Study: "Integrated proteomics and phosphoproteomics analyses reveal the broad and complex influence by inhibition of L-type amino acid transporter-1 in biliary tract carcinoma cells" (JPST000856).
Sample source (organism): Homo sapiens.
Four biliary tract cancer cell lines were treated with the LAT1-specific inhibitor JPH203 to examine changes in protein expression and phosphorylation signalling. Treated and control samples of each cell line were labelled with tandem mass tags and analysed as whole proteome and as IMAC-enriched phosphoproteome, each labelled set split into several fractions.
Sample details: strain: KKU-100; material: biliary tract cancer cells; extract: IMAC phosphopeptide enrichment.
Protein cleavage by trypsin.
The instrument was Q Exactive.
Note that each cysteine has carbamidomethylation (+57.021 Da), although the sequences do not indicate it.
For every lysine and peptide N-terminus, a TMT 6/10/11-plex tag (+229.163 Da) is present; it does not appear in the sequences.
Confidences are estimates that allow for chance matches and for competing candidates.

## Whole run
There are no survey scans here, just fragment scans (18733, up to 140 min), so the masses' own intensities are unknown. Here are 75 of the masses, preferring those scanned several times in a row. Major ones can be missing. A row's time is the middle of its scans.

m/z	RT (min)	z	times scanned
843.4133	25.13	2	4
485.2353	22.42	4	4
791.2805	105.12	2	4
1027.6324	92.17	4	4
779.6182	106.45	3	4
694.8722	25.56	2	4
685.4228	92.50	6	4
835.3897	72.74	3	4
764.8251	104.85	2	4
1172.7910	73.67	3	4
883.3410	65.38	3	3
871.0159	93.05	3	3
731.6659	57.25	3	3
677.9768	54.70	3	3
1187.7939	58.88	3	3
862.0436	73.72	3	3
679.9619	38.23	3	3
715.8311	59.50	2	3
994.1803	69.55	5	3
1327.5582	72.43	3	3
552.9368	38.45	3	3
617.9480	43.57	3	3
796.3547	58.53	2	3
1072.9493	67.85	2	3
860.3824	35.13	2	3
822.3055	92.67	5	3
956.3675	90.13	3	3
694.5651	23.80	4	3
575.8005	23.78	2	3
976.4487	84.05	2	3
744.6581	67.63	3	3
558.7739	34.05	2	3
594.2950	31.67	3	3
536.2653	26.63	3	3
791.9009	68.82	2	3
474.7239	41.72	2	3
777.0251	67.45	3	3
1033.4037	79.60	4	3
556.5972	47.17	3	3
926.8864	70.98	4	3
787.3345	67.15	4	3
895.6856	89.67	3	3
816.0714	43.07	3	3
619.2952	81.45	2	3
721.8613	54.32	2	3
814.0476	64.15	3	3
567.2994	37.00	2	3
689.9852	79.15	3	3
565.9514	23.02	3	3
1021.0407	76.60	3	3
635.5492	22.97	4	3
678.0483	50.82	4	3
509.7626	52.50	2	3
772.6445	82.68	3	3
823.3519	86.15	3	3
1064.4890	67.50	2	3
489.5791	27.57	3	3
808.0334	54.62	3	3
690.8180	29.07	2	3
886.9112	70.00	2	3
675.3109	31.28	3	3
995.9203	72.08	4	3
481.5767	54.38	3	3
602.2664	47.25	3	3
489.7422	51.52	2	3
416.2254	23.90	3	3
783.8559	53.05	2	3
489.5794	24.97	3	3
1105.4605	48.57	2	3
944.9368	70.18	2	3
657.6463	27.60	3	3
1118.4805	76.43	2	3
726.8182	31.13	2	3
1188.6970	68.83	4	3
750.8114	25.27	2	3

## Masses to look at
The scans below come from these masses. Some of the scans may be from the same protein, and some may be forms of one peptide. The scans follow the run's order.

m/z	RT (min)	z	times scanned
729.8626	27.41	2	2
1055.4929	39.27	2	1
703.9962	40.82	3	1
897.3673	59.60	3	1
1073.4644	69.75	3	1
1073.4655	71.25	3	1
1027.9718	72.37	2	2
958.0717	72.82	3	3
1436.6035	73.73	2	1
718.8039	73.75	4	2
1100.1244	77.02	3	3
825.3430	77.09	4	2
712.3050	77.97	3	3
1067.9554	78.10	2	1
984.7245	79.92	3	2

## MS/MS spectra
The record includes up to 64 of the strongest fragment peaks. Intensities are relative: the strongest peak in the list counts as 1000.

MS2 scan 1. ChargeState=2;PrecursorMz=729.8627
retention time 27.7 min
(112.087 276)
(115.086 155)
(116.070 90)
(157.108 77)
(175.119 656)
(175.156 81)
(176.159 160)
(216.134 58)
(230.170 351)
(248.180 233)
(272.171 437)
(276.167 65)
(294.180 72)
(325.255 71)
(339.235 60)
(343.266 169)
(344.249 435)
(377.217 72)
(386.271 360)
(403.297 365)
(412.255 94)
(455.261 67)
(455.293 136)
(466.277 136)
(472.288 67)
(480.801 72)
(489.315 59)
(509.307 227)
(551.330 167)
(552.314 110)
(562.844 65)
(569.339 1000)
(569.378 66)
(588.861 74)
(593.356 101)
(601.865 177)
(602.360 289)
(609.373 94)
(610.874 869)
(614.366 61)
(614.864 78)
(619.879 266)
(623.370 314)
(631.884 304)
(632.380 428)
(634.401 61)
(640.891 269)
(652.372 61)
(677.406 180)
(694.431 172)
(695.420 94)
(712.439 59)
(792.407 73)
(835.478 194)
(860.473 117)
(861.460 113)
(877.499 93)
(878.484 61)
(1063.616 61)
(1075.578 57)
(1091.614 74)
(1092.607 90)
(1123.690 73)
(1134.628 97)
Best hit: not identified

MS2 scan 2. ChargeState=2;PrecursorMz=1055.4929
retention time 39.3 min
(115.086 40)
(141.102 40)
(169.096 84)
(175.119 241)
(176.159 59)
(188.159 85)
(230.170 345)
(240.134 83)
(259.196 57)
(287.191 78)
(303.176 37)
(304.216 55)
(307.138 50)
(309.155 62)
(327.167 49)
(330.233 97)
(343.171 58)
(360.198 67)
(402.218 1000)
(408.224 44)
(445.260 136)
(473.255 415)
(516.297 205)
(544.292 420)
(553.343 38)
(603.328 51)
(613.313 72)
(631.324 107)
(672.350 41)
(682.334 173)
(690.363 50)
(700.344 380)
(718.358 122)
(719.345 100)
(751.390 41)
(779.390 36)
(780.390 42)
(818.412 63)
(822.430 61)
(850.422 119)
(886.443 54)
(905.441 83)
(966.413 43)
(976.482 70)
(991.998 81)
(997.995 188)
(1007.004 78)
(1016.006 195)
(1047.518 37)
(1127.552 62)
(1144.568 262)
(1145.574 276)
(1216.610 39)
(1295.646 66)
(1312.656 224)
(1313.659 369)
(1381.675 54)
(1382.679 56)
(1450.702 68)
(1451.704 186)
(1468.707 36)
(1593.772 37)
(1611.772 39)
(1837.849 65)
Best hit: GDAASS[Phospho]PAPAASVGSSQGGAR
P(correct): 99%
Source protein: Chromosome transmission fidelity protein 18 homolog (CHTF18, Q8WVB6)
Peak labels:
141.102 int PA-CO
169.096 int PA
175.119 y1
230.170 cleaved tag
240.134 int APA
259.196 a1
287.191 b1
303.176 y3
327.167 int PAAS
343.171 y4-NH3
360.198 y4
402.218 b2
408.224 int PAPAA
445.260 a3
473.255 b3
516.297 a4
544.292 b4
603.328 a5
613.313 b5-H2O
631.324 b5
700.344 b6-H3PO4
719.345 y8
818.412 y9
905.441 y10
966.413 b8
976.482 y11
1047.518 y12
1127.552 y13-NH3
1144.568 y13
1145.574 y13 M+1
1312.656 y15
1381.675 y16-H3PO4
1382.679 y16-H3PO4 M+1
1468.707 y17-H3PO4

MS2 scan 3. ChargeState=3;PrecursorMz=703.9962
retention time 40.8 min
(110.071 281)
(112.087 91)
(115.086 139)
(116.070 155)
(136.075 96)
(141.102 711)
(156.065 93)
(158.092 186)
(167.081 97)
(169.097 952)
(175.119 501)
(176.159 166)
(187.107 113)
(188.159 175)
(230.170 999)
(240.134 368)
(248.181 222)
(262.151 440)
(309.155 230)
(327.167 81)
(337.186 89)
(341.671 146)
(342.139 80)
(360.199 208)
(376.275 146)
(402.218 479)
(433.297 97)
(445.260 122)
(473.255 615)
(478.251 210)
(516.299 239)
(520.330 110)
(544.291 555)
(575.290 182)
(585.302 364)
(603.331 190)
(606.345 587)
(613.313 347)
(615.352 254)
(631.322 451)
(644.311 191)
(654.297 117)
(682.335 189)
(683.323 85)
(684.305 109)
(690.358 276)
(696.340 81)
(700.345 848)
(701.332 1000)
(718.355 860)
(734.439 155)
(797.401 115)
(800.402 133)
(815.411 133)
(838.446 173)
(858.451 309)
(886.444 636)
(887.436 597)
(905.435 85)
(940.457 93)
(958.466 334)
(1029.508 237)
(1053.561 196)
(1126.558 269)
Same neutral mass as scan 2, in a different charge state, but 2 min later. A modification may sit on another residue here, which would move the fragments between the two sites. The peaks in common include scan 2's b2, b3, b4, b5, y1 and y4.
Best hit: GDAASSPAPAASVGS[Phospho]SQGGAR
P(correct): 95%
Lower-ranked matches: GDAASSPAPAASVGSS[Phospho]QGGAR - 5%
Source protein: Chromosome transmission fidelity protein 18 homolog (CHTF18, Q8WVB6)
Peak labels, assuming the first:
112.087 immonium R-NH3
141.102 int PA-CO
158.092 y1-NH3
169.097 int PA
175.119 y1
187.107 int SV
230.170 cleaved tag
240.134 int APA
327.167 int PAAS
337.186 int PAPA
360.199 y4
402.218 b2
445.260 a3
473.255 b3
516.299 a4
544.291 b4
575.290 y6
603.331 a5
613.313 b5-H2O
631.322 b5
644.311 y7-H3PO4
690.358 a6
700.345 b6-H2O
701.332 y8-H3PO4
718.355 b6
797.401 b7-H2O
800.402 y9-H3PO4
815.411 b7
858.451 a8
886.444 b8
887.436 y10-H3PO4
958.466 y11-H3PO4
1029.508 y12-H3PO4
1126.558 y13-H3PO4

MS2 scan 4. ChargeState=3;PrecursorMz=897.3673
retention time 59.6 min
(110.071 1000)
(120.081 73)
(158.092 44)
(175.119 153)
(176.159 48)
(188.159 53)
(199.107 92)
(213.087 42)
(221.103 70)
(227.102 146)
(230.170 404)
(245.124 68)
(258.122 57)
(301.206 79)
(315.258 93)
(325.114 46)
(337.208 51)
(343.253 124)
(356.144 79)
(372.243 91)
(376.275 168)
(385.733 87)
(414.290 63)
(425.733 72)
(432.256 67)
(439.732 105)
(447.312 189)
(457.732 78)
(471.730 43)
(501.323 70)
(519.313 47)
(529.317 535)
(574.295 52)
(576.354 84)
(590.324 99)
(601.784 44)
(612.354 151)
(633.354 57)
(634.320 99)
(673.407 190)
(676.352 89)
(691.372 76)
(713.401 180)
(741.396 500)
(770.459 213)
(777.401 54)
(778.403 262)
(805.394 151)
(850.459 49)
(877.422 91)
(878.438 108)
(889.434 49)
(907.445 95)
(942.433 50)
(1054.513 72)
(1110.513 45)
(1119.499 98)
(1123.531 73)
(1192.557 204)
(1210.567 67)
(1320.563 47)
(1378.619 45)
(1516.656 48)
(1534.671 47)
Best hit: LADM[Oxidation]EHS[Phospho]SGESS[Phospho]FESTGTGLSR
P(correct): 55%
Lower-ranked matches: LADM[Oxidation]EHSS[Phospho]GESS[Phospho]FESTGTGLSR - 25%; LADM[Oxidation]EHS[Phospho]SGES[Phospho]SFESTGTGLSR - 10%; LADM[Oxidation]EHSS[Phospho]GES[Phospho]SFESTGTGLSR - 5%
Source protein: Transcription factor HIVEP2 (HIVEP2, P31629)
Peak labels, assuming the first:
110.071 immonium H
120.081 immonium F
158.092 y1-NH3
175.119 y1
230.170 cleaved tag
245.124 y2-NH3
315.258 a1
343.253 b1
414.290 b2
432.256 y4
471.730 b6++
501.323 a3
529.317 b3
590.324 y6
612.354 b4-CH4SO
676.352 b4
691.372 y7
741.396 b5-CH4SO
777.401 a5
778.403 y8
805.394 b5
889.434 y9-H2O
907.445 y9
1054.513 y10
1123.531 y11-H3PO4
1210.567 y12-H3PO4

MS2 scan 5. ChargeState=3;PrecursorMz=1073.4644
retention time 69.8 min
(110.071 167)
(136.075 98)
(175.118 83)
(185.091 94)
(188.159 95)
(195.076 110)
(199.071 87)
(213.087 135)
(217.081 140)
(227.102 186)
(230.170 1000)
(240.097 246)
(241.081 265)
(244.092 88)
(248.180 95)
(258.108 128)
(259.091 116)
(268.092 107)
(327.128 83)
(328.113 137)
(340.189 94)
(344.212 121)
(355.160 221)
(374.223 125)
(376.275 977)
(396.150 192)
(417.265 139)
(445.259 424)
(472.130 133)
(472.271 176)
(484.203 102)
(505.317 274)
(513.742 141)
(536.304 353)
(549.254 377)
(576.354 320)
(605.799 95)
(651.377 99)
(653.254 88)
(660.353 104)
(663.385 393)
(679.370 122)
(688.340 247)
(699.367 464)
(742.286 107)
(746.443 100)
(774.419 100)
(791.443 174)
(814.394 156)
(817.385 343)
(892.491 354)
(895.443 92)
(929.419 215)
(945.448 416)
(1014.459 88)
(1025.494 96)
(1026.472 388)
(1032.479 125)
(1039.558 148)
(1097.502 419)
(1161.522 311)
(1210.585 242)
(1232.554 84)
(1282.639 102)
Best hit: NQSEEQSEAS[Phospho]S[Phospho]EQLDQFTQSAEK
P(correct): 99%
Source protein: Soluble lamin-associated protein of 75 kDa (FAM169A, Q9Y6X4)
Peak labels:
230.170 cleaved tag
344.212 b1
376.275 y1
472.271 b2
505.317 y2
576.354 y3
660.353 a4
663.385 y4
688.340 b4
774.419 y5-NH3
791.443 y5
817.385 b5
892.491 y6
945.448 b6
1014.459 b7-H2O
1032.479 b7
1039.558 y7
1161.522 b8
1232.554 b9
1282.639 y9

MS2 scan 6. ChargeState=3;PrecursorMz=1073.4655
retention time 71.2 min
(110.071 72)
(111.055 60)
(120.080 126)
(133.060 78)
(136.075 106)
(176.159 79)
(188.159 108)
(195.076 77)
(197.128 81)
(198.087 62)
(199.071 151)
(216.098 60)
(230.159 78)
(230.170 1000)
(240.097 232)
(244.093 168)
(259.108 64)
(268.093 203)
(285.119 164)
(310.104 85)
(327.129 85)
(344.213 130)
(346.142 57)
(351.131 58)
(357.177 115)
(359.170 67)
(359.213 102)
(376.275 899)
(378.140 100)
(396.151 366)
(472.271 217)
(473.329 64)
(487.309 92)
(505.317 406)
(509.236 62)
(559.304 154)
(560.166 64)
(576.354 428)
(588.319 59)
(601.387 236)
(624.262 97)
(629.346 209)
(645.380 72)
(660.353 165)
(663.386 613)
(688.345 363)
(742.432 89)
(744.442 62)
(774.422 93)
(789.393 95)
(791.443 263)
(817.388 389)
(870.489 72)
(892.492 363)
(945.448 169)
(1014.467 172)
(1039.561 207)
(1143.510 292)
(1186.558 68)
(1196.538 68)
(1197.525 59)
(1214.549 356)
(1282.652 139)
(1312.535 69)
The same precursor as scan 5. A modification may sit on another residue here, which would move the fragments between the two sites. The peaks in common include scan 5's y1, y2, y3, y4, y5, y6, y7 and y9.
Best hit: NQSEEQS[Phospho]EASS[Phospho]EQLDQFTQSAEK
P(correct): 70%
Lower-ranked matches: NQSEEQS[Phospho]EAS[Phospho]SEQLDQFTQSAEK - 30%
Source protein: Soluble lamin-associated protein of 75 kDa (FAM169A, Q9Y6X4)
Peak labels, assuming the first:
120.080 immonium F
198.087 int QS-H2O
216.098 int QS
230.170 cleaved tag
244.093 int DQ
344.213 b1
357.177 int QLD
376.275 y1
472.271 b2
487.309 y2-H2O
505.317 y2
559.304 b3
576.354 y3
645.380 y4-H2O
660.353 a4
663.386 y4
688.345 b4
774.422 y5-NH3
789.393 a5
791.443 y5
817.388 b5
892.492 y6
945.448 b6
1014.467 b7-H3PO4
1039.561 y7
1143.510 b8-H3PO4
1214.549 b9-H3PO4
1282.652 y9
1312.535 b9

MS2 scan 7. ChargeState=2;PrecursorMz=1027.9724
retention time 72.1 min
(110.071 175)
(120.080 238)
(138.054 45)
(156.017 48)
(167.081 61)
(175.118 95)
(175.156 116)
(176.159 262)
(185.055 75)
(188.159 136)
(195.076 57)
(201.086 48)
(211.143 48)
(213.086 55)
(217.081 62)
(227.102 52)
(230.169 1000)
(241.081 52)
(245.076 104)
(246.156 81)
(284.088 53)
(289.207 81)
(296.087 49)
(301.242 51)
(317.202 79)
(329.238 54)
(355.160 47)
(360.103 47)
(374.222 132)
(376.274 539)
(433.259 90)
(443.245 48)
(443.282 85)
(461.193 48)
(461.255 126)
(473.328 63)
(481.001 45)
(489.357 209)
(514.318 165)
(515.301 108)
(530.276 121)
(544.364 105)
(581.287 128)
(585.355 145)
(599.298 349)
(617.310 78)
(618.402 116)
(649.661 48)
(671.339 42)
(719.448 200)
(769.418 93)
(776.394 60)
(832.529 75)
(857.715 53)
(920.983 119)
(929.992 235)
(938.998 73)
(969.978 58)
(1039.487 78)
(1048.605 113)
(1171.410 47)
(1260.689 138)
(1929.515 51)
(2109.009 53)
Best hit: SGSS[Phospho]S[Phospho]PDSEITELK
P(correct): 95%
Source protein: CTP synthase 1 (CTPS1, P17812)
Peak labels:
230.169 cleaved tag
289.207 a1
317.202 b1
374.222 b2
376.274 y1
433.259 a3
443.245 b3-H2O
461.255 b3
489.357 y2
530.276 b4-H3PO4
618.402 y3
719.448 y4
832.529 y5
1048.605 y7
1260.689 y9

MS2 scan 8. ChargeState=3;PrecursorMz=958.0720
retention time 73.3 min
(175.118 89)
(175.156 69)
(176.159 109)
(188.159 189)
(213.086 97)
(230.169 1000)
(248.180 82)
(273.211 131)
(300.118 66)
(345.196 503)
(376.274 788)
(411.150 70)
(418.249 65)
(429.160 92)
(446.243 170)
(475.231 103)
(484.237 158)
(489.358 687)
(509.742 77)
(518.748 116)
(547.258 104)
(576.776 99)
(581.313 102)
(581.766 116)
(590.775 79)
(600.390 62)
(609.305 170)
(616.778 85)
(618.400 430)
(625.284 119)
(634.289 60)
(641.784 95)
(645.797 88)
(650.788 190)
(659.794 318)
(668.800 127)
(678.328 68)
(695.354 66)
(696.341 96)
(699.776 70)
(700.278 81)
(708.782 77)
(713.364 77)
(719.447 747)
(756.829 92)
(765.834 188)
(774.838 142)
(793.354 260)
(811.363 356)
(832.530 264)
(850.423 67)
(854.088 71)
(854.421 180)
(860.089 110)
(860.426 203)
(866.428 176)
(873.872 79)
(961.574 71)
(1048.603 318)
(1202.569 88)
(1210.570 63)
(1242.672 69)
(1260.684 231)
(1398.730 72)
Against scan 7, the neutral mass is about 817.26 Da heavier. Shared peaks include that scan's y1, y2, y3, y4, y5, y7 and y9.
Best hit: DTYSDRS[Phospho]GSS[Phospho]S[Phospho]PDSEITELK
P(correct): 80%
Lower-ranked matches: DTYSDRS[Phospho]GS[Phospho]SS[Phospho]PDSEITELK - 10%
Source protein: CTP synthase 1 (CTPS1, P17812)
Peak labels, assuming the first:
213.086 int PD
230.169 cleaved tag
300.118 int PDS
345.196 b1
376.274 y1
418.249 a2
429.160 int PDSE
446.243 b2
475.231 b6-H2O++
484.237 b6++
489.358 y2
518.748 b7-H3PO4++
547.258 b8-H3PO4++
581.313 a3
590.775 b9-H3PO4++
600.390 y3-H2O
609.305 b3
618.400 y3
678.328 b4-H2O
696.341 b4
719.447 y4
793.354 b5-H2O
811.363 b5
832.530 y5
961.574 y6
1048.603 y7
1242.672 y9-H2O
1260.684 y9

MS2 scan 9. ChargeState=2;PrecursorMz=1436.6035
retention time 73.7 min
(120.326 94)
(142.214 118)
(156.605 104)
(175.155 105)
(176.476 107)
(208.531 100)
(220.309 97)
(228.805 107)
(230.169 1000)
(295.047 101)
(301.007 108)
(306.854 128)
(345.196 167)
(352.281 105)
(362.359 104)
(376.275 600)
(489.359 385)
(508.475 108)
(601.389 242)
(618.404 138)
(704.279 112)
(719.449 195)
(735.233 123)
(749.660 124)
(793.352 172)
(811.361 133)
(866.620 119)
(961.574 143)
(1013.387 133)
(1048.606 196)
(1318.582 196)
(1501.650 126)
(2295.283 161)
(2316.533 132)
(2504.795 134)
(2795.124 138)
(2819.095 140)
Best hit: DTYSDRS[Phospho]GSS[Phospho]S[Phospho]PDSEITELK
P(correct): 25%
Lower-ranked matches: DTYSDRS[Phospho]GS[Phospho]SS[Phospho]PDSEITELK - 25%; DTYSDRSGS[Phospho]S[Phospho]S[Phospho]PDSEITELK - 15%; DTYSDRS[Phospho]GS[Phospho]S[Phospho]SPDSEITELK - 10%; another sequence or form - 25%
Source protein: CTP synthase 1 (CTPS1, P17812), if the peptide is right
Peak labels, assuming the first:
230.169 cleaved tag
345.196 b1
376.275 y1
489.359 y2
618.404 y3
719.449 y4
793.352 b5-H2O
811.361 b5
961.574 y6
1048.606 y7

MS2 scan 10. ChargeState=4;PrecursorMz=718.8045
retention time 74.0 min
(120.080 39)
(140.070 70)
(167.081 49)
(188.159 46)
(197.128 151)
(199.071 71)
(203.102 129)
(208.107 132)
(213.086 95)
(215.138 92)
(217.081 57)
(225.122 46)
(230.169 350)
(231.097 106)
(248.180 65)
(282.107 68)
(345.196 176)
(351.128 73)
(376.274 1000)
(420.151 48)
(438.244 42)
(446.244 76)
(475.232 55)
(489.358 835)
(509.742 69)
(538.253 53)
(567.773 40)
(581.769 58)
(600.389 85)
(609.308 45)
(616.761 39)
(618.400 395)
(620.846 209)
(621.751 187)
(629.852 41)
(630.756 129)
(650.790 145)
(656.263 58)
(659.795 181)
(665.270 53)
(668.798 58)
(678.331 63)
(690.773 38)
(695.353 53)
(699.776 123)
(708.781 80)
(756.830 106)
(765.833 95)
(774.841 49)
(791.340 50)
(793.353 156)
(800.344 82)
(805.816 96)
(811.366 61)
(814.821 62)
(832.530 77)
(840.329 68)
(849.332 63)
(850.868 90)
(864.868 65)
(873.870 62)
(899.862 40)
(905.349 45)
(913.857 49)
Best hit: DTYS[Phospho]DRSGS[Phospho]SS[Phospho]PDSEITELK
P(correct): 25%
Lower-ranked matches: DTYS[Phospho]DRS[Phospho]GSSS[Phospho]PDSEITELK - 15%; DTYSDRS[Phospho]GS[Phospho]SS[Phospho]PDSEITELK - 15%; DTYS[Phospho]DRSGS[Phospho]S[Phospho]SPDSEITELK - 5%; another sequence or form - 40%
Source protein: CTP synthase 1 (CTPS1, P17812), if the peptide is right
Peak labels, assuming the first:
197.128 int IT-H2O
199.071 int SE-H2O
203.102 int TE-CO
213.086 int PD
215.138 int IT
217.081 int SE
230.169 cleaved tag
231.097 int TE
345.196 b1
376.274 y1
446.244 b2
475.232 b6-H3PO4++
489.358 y2
600.389 y3-H2O
609.308 b3
618.400 y3
630.756 b9-H3PO4++
678.331 b4-H3PO4
793.353 b5-H3PO4
832.530 y5

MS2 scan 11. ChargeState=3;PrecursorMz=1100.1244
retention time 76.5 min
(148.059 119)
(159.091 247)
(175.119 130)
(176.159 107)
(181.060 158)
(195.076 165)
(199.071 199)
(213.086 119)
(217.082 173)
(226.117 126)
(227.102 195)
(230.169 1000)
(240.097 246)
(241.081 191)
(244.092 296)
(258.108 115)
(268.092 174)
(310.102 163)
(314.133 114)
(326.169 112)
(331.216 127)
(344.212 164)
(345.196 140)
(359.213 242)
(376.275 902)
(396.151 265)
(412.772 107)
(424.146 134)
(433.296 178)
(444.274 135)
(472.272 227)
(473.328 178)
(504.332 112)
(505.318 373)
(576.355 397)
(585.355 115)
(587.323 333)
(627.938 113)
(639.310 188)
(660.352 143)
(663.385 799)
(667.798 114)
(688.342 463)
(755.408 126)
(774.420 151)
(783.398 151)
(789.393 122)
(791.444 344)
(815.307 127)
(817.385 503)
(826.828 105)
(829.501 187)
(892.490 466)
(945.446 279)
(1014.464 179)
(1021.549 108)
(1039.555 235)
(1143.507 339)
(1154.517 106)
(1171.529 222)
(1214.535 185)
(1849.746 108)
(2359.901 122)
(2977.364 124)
Against scan 5, the neutral mass is about 79.98 Da heavier. Recurring here: scan 5's b6, y1, y2, y3, y4, y5, y6 and y7.
Best hit: NQSEEQS[Phospho]EAS[Phospho]S[Phospho]EQLDQFTQSAEK
P(correct): 98%
Source protein: Soluble lamin-associated protein of 75 kDa (FAM169A, Q9Y6X4)
Peak labels:
199.071 int SE-H2O
217.082 int SE
230.169 cleaved tag
240.097 int EQ-H2O
244.092 int DQ
258.108 int EQ
344.212 b1
376.275 y1
444.274 a2
472.272 b2
505.318 y2
576.355 y3
660.352 a4
663.385 y4
688.342 b4
774.420 y5-NH3
789.393 a5
791.444 y5
817.385 b5
892.490 y6
945.446 b6
1014.464 b7-H3PO4
1021.549 y7-H2O
1039.555 y7
1143.507 b8-H3PO4
1214.535 b9-H3PO4

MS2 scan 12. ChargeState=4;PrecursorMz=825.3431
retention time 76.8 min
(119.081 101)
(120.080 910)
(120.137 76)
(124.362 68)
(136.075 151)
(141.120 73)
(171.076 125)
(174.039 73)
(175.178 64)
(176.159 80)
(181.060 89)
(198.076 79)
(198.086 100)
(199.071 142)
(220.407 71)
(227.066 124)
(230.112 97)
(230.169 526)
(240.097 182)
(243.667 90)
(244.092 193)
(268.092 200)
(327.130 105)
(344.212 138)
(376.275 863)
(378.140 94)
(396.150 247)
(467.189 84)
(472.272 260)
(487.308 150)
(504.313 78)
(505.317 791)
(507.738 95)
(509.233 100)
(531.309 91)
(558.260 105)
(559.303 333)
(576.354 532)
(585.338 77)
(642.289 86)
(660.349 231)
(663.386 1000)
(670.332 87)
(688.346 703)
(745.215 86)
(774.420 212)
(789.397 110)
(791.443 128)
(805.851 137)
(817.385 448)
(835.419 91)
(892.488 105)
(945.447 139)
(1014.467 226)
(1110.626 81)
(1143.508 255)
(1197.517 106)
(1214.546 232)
Same neutral mass as scan 11, at another charge and at about the same time. Shared peaks include scan 11's b5, b6, y1, y2, y3, y4, y5 and y6.
Best hit: NQSEEQS[Phospho]EAS[Phospho]S[Phospho]EQLDQFTQSAEK
P(correct): 90%
Source protein: Soluble lamin-associated protein of 75 kDa (FAM169A, Q9Y6X4)
Peak labels:
120.080 immonium F
230.112 int TQ
230.169 cleaved tag
244.092 int DQ
344.212 b1
376.275 y1
472.272 b2
487.308 y2-H2O
505.317 y2
531.309 a3
559.303 b3
576.354 y3
660.349 a4
663.386 y4
670.332 b4-H2O
688.346 b4
774.420 y5-NH3
789.397 a5
791.443 y5
817.385 b5
892.488 y6
945.447 b6
1014.467 b7-H3PO4
1143.508 b8-H3PO4
1214.546 b9-H3PO4

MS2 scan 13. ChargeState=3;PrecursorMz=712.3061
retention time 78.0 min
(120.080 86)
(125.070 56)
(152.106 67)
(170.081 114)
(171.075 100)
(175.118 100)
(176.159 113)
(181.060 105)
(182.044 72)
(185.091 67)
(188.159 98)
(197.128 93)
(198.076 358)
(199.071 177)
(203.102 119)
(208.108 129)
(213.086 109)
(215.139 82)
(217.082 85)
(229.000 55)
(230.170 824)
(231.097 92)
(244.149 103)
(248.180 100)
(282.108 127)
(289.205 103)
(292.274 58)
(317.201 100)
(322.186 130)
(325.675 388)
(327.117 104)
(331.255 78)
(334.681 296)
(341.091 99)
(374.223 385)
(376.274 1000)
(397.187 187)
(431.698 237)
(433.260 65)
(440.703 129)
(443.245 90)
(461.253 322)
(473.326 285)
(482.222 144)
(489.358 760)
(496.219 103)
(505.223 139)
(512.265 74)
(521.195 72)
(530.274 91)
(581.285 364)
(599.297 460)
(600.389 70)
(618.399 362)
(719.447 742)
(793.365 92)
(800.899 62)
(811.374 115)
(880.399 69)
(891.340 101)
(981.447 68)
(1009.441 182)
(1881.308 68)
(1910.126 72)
Against scan 7, this peptide measures about 79.97 Da heavier. Recurring here: scan 7's b1, b2, b3, y1, y2, y3 and y4.
Best hit: SGSS[Phospho]S[Phospho]PDS[Phospho]EITELK
P(correct): 95%
Source protein: CTP synthase 1 (CTPS1, P17812)
Peak labels:
230.170 cleaved tag
289.205 a1
317.201 b1
374.223 b2
376.274 y1
433.260 a3
443.245 b3-H2O
461.253 b3
489.358 y2
530.274 b4-H3PO4
600.389 y3-H2O
618.399 y3
719.447 y4

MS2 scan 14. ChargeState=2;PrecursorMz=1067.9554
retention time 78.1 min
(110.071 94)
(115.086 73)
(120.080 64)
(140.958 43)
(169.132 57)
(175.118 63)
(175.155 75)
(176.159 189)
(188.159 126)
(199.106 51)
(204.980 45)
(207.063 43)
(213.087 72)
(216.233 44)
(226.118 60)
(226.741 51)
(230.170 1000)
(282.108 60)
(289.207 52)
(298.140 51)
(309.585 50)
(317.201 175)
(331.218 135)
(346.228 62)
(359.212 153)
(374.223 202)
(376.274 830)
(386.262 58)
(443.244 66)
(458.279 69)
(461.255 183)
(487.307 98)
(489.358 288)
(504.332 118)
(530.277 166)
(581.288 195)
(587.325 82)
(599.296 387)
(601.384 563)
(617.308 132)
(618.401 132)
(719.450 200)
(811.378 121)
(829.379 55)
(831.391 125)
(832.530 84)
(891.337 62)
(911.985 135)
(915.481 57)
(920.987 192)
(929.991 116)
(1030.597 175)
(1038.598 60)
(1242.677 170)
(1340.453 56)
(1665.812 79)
Same neutral mass as scan 13, in a different charge state and at about the same time. Recurring here: scan 13's b1, b2, b3, y1, y2, y3 and y4.
Best hit: SGSS[Phospho]S[Phospho]PDS[Phospho]EITELK
P(correct): 90%
Source protein: CTP synthase 1 (CTPS1, P17812)
Peak labels:
213.087 int PD
230.170 cleaved tag
289.207 a1
317.201 b1
346.228 a2
374.223 b2
376.274 y1
443.244 b3-H2O
461.255 b3
489.358 y2
530.277 b4-H3PO4
618.401 y3
719.450 y4
832.530 y5
1030.597 y7-H3PO4
1242.677 y9-H3PO4

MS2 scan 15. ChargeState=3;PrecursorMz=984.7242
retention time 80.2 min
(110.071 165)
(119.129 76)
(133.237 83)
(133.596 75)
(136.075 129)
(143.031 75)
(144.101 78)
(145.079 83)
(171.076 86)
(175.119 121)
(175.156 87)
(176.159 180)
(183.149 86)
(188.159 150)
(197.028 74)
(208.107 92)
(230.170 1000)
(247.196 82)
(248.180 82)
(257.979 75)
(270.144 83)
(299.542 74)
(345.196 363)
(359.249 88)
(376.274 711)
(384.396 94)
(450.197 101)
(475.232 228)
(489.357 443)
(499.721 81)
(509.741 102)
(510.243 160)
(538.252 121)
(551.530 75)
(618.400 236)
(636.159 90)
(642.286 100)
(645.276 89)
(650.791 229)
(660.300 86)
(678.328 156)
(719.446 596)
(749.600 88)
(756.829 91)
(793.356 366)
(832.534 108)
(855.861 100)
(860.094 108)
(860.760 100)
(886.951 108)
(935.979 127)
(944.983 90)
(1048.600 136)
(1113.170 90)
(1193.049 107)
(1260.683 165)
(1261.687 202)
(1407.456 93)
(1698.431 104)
Best hit: DTYS[Phospho]DRSGS[Phospho]S[Phospho]S[Phospho]PDSEITELK
P(correct): 35%
Lower-ranked matches: DTYS[Phospho]DRS[Phospho]GSS[Phospho]S[Phospho]PDSEITELK - 25%; DTYS[Phospho]DRS[Phospho]GS[Phospho]SS[Phospho]PDSEITELK - 20%; another sequence or form - 20%
Source protein: CTP synthase 1 (CTPS1, P17812)
Peak labels, assuming the first:
136.075 immonium Y
230.170 cleaved tag
345.196 b1
359.249 y1-NH3
376.274 y1
475.232 b6-H3PO4++
489.357 y2
618.400 y3
678.328 b4-H3PO4
719.446 y4
793.356 b5-H3PO4
832.534 y5
1048.600 y7
1260.683 y9
1261.687 y9 M+1

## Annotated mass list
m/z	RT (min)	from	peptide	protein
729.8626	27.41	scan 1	no label	-
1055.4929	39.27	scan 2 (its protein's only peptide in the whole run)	GDAASS[Phospho]PAPAASVGSSQGGAR	CHTF18 (rests on one peptide)
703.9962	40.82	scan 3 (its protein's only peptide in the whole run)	GDAASSPAPAASVGS[Phospho]SQGGAR (site uncertain)	CHTF18 (rests on one peptide)
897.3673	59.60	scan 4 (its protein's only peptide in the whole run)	LADM[Oxidation]EHS[Phospho]SGESS[Phospho]FESTGTGLSR (site uncertain)	HIVEP2 (rests on one peptide)
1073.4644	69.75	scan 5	NQSEEQSEAS[Phospho]S[Phospho]EQLDQFTQSAEK	FAM169A
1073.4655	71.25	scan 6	NQSEEQS[Phospho]EASS[Phospho]EQLDQFTQSAEK (site uncertain)	FAM169A
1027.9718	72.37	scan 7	SGSS[Phospho]S[Phospho]PDSEITELK	CTPS1
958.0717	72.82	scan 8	DTYSDRS[Phospho]GSS[Phospho]S[Phospho]PDSEITELK (site uncertain)	CTPS1
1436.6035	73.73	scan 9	DTYSDRS[Phospho]GSS[Phospho]S[Phospho]PDSEITELK (only a guess)	CTPS1, if the peptide is right
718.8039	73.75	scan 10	DTYS[Phospho]DRSGS[Phospho]SS[Phospho]PDSEITELK (only a guess)	CTPS1, if the peptide is right
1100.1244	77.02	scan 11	NQSEEQS[Phospho]EAS[Phospho]S[Phospho]EQLDQFTQSAEK	FAM169A
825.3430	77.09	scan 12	NQSEEQS[Phospho]EAS[Phospho]S[Phospho]EQLDQFTQSAEK	FAM169A
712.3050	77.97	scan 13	SGSS[Phospho]S[Phospho]PDS[Phospho]EITELK	CTPS1
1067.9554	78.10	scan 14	SGSS[Phospho]S[Phospho]PDS[Phospho]EITELK	CTPS1
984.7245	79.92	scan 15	DTYS[Phospho]DRSGS[Phospho]S[Phospho]S[Phospho]PDSEITELK (site uncertain)	CTPS1

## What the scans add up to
- Scans 7, 8, 13, 14 and 15: 2 peptides of CTP synthase 1 (CTPS1, P17812). These scans cover residues 565-584 of its 591 residues. Scans 9 and 10 may belong here too.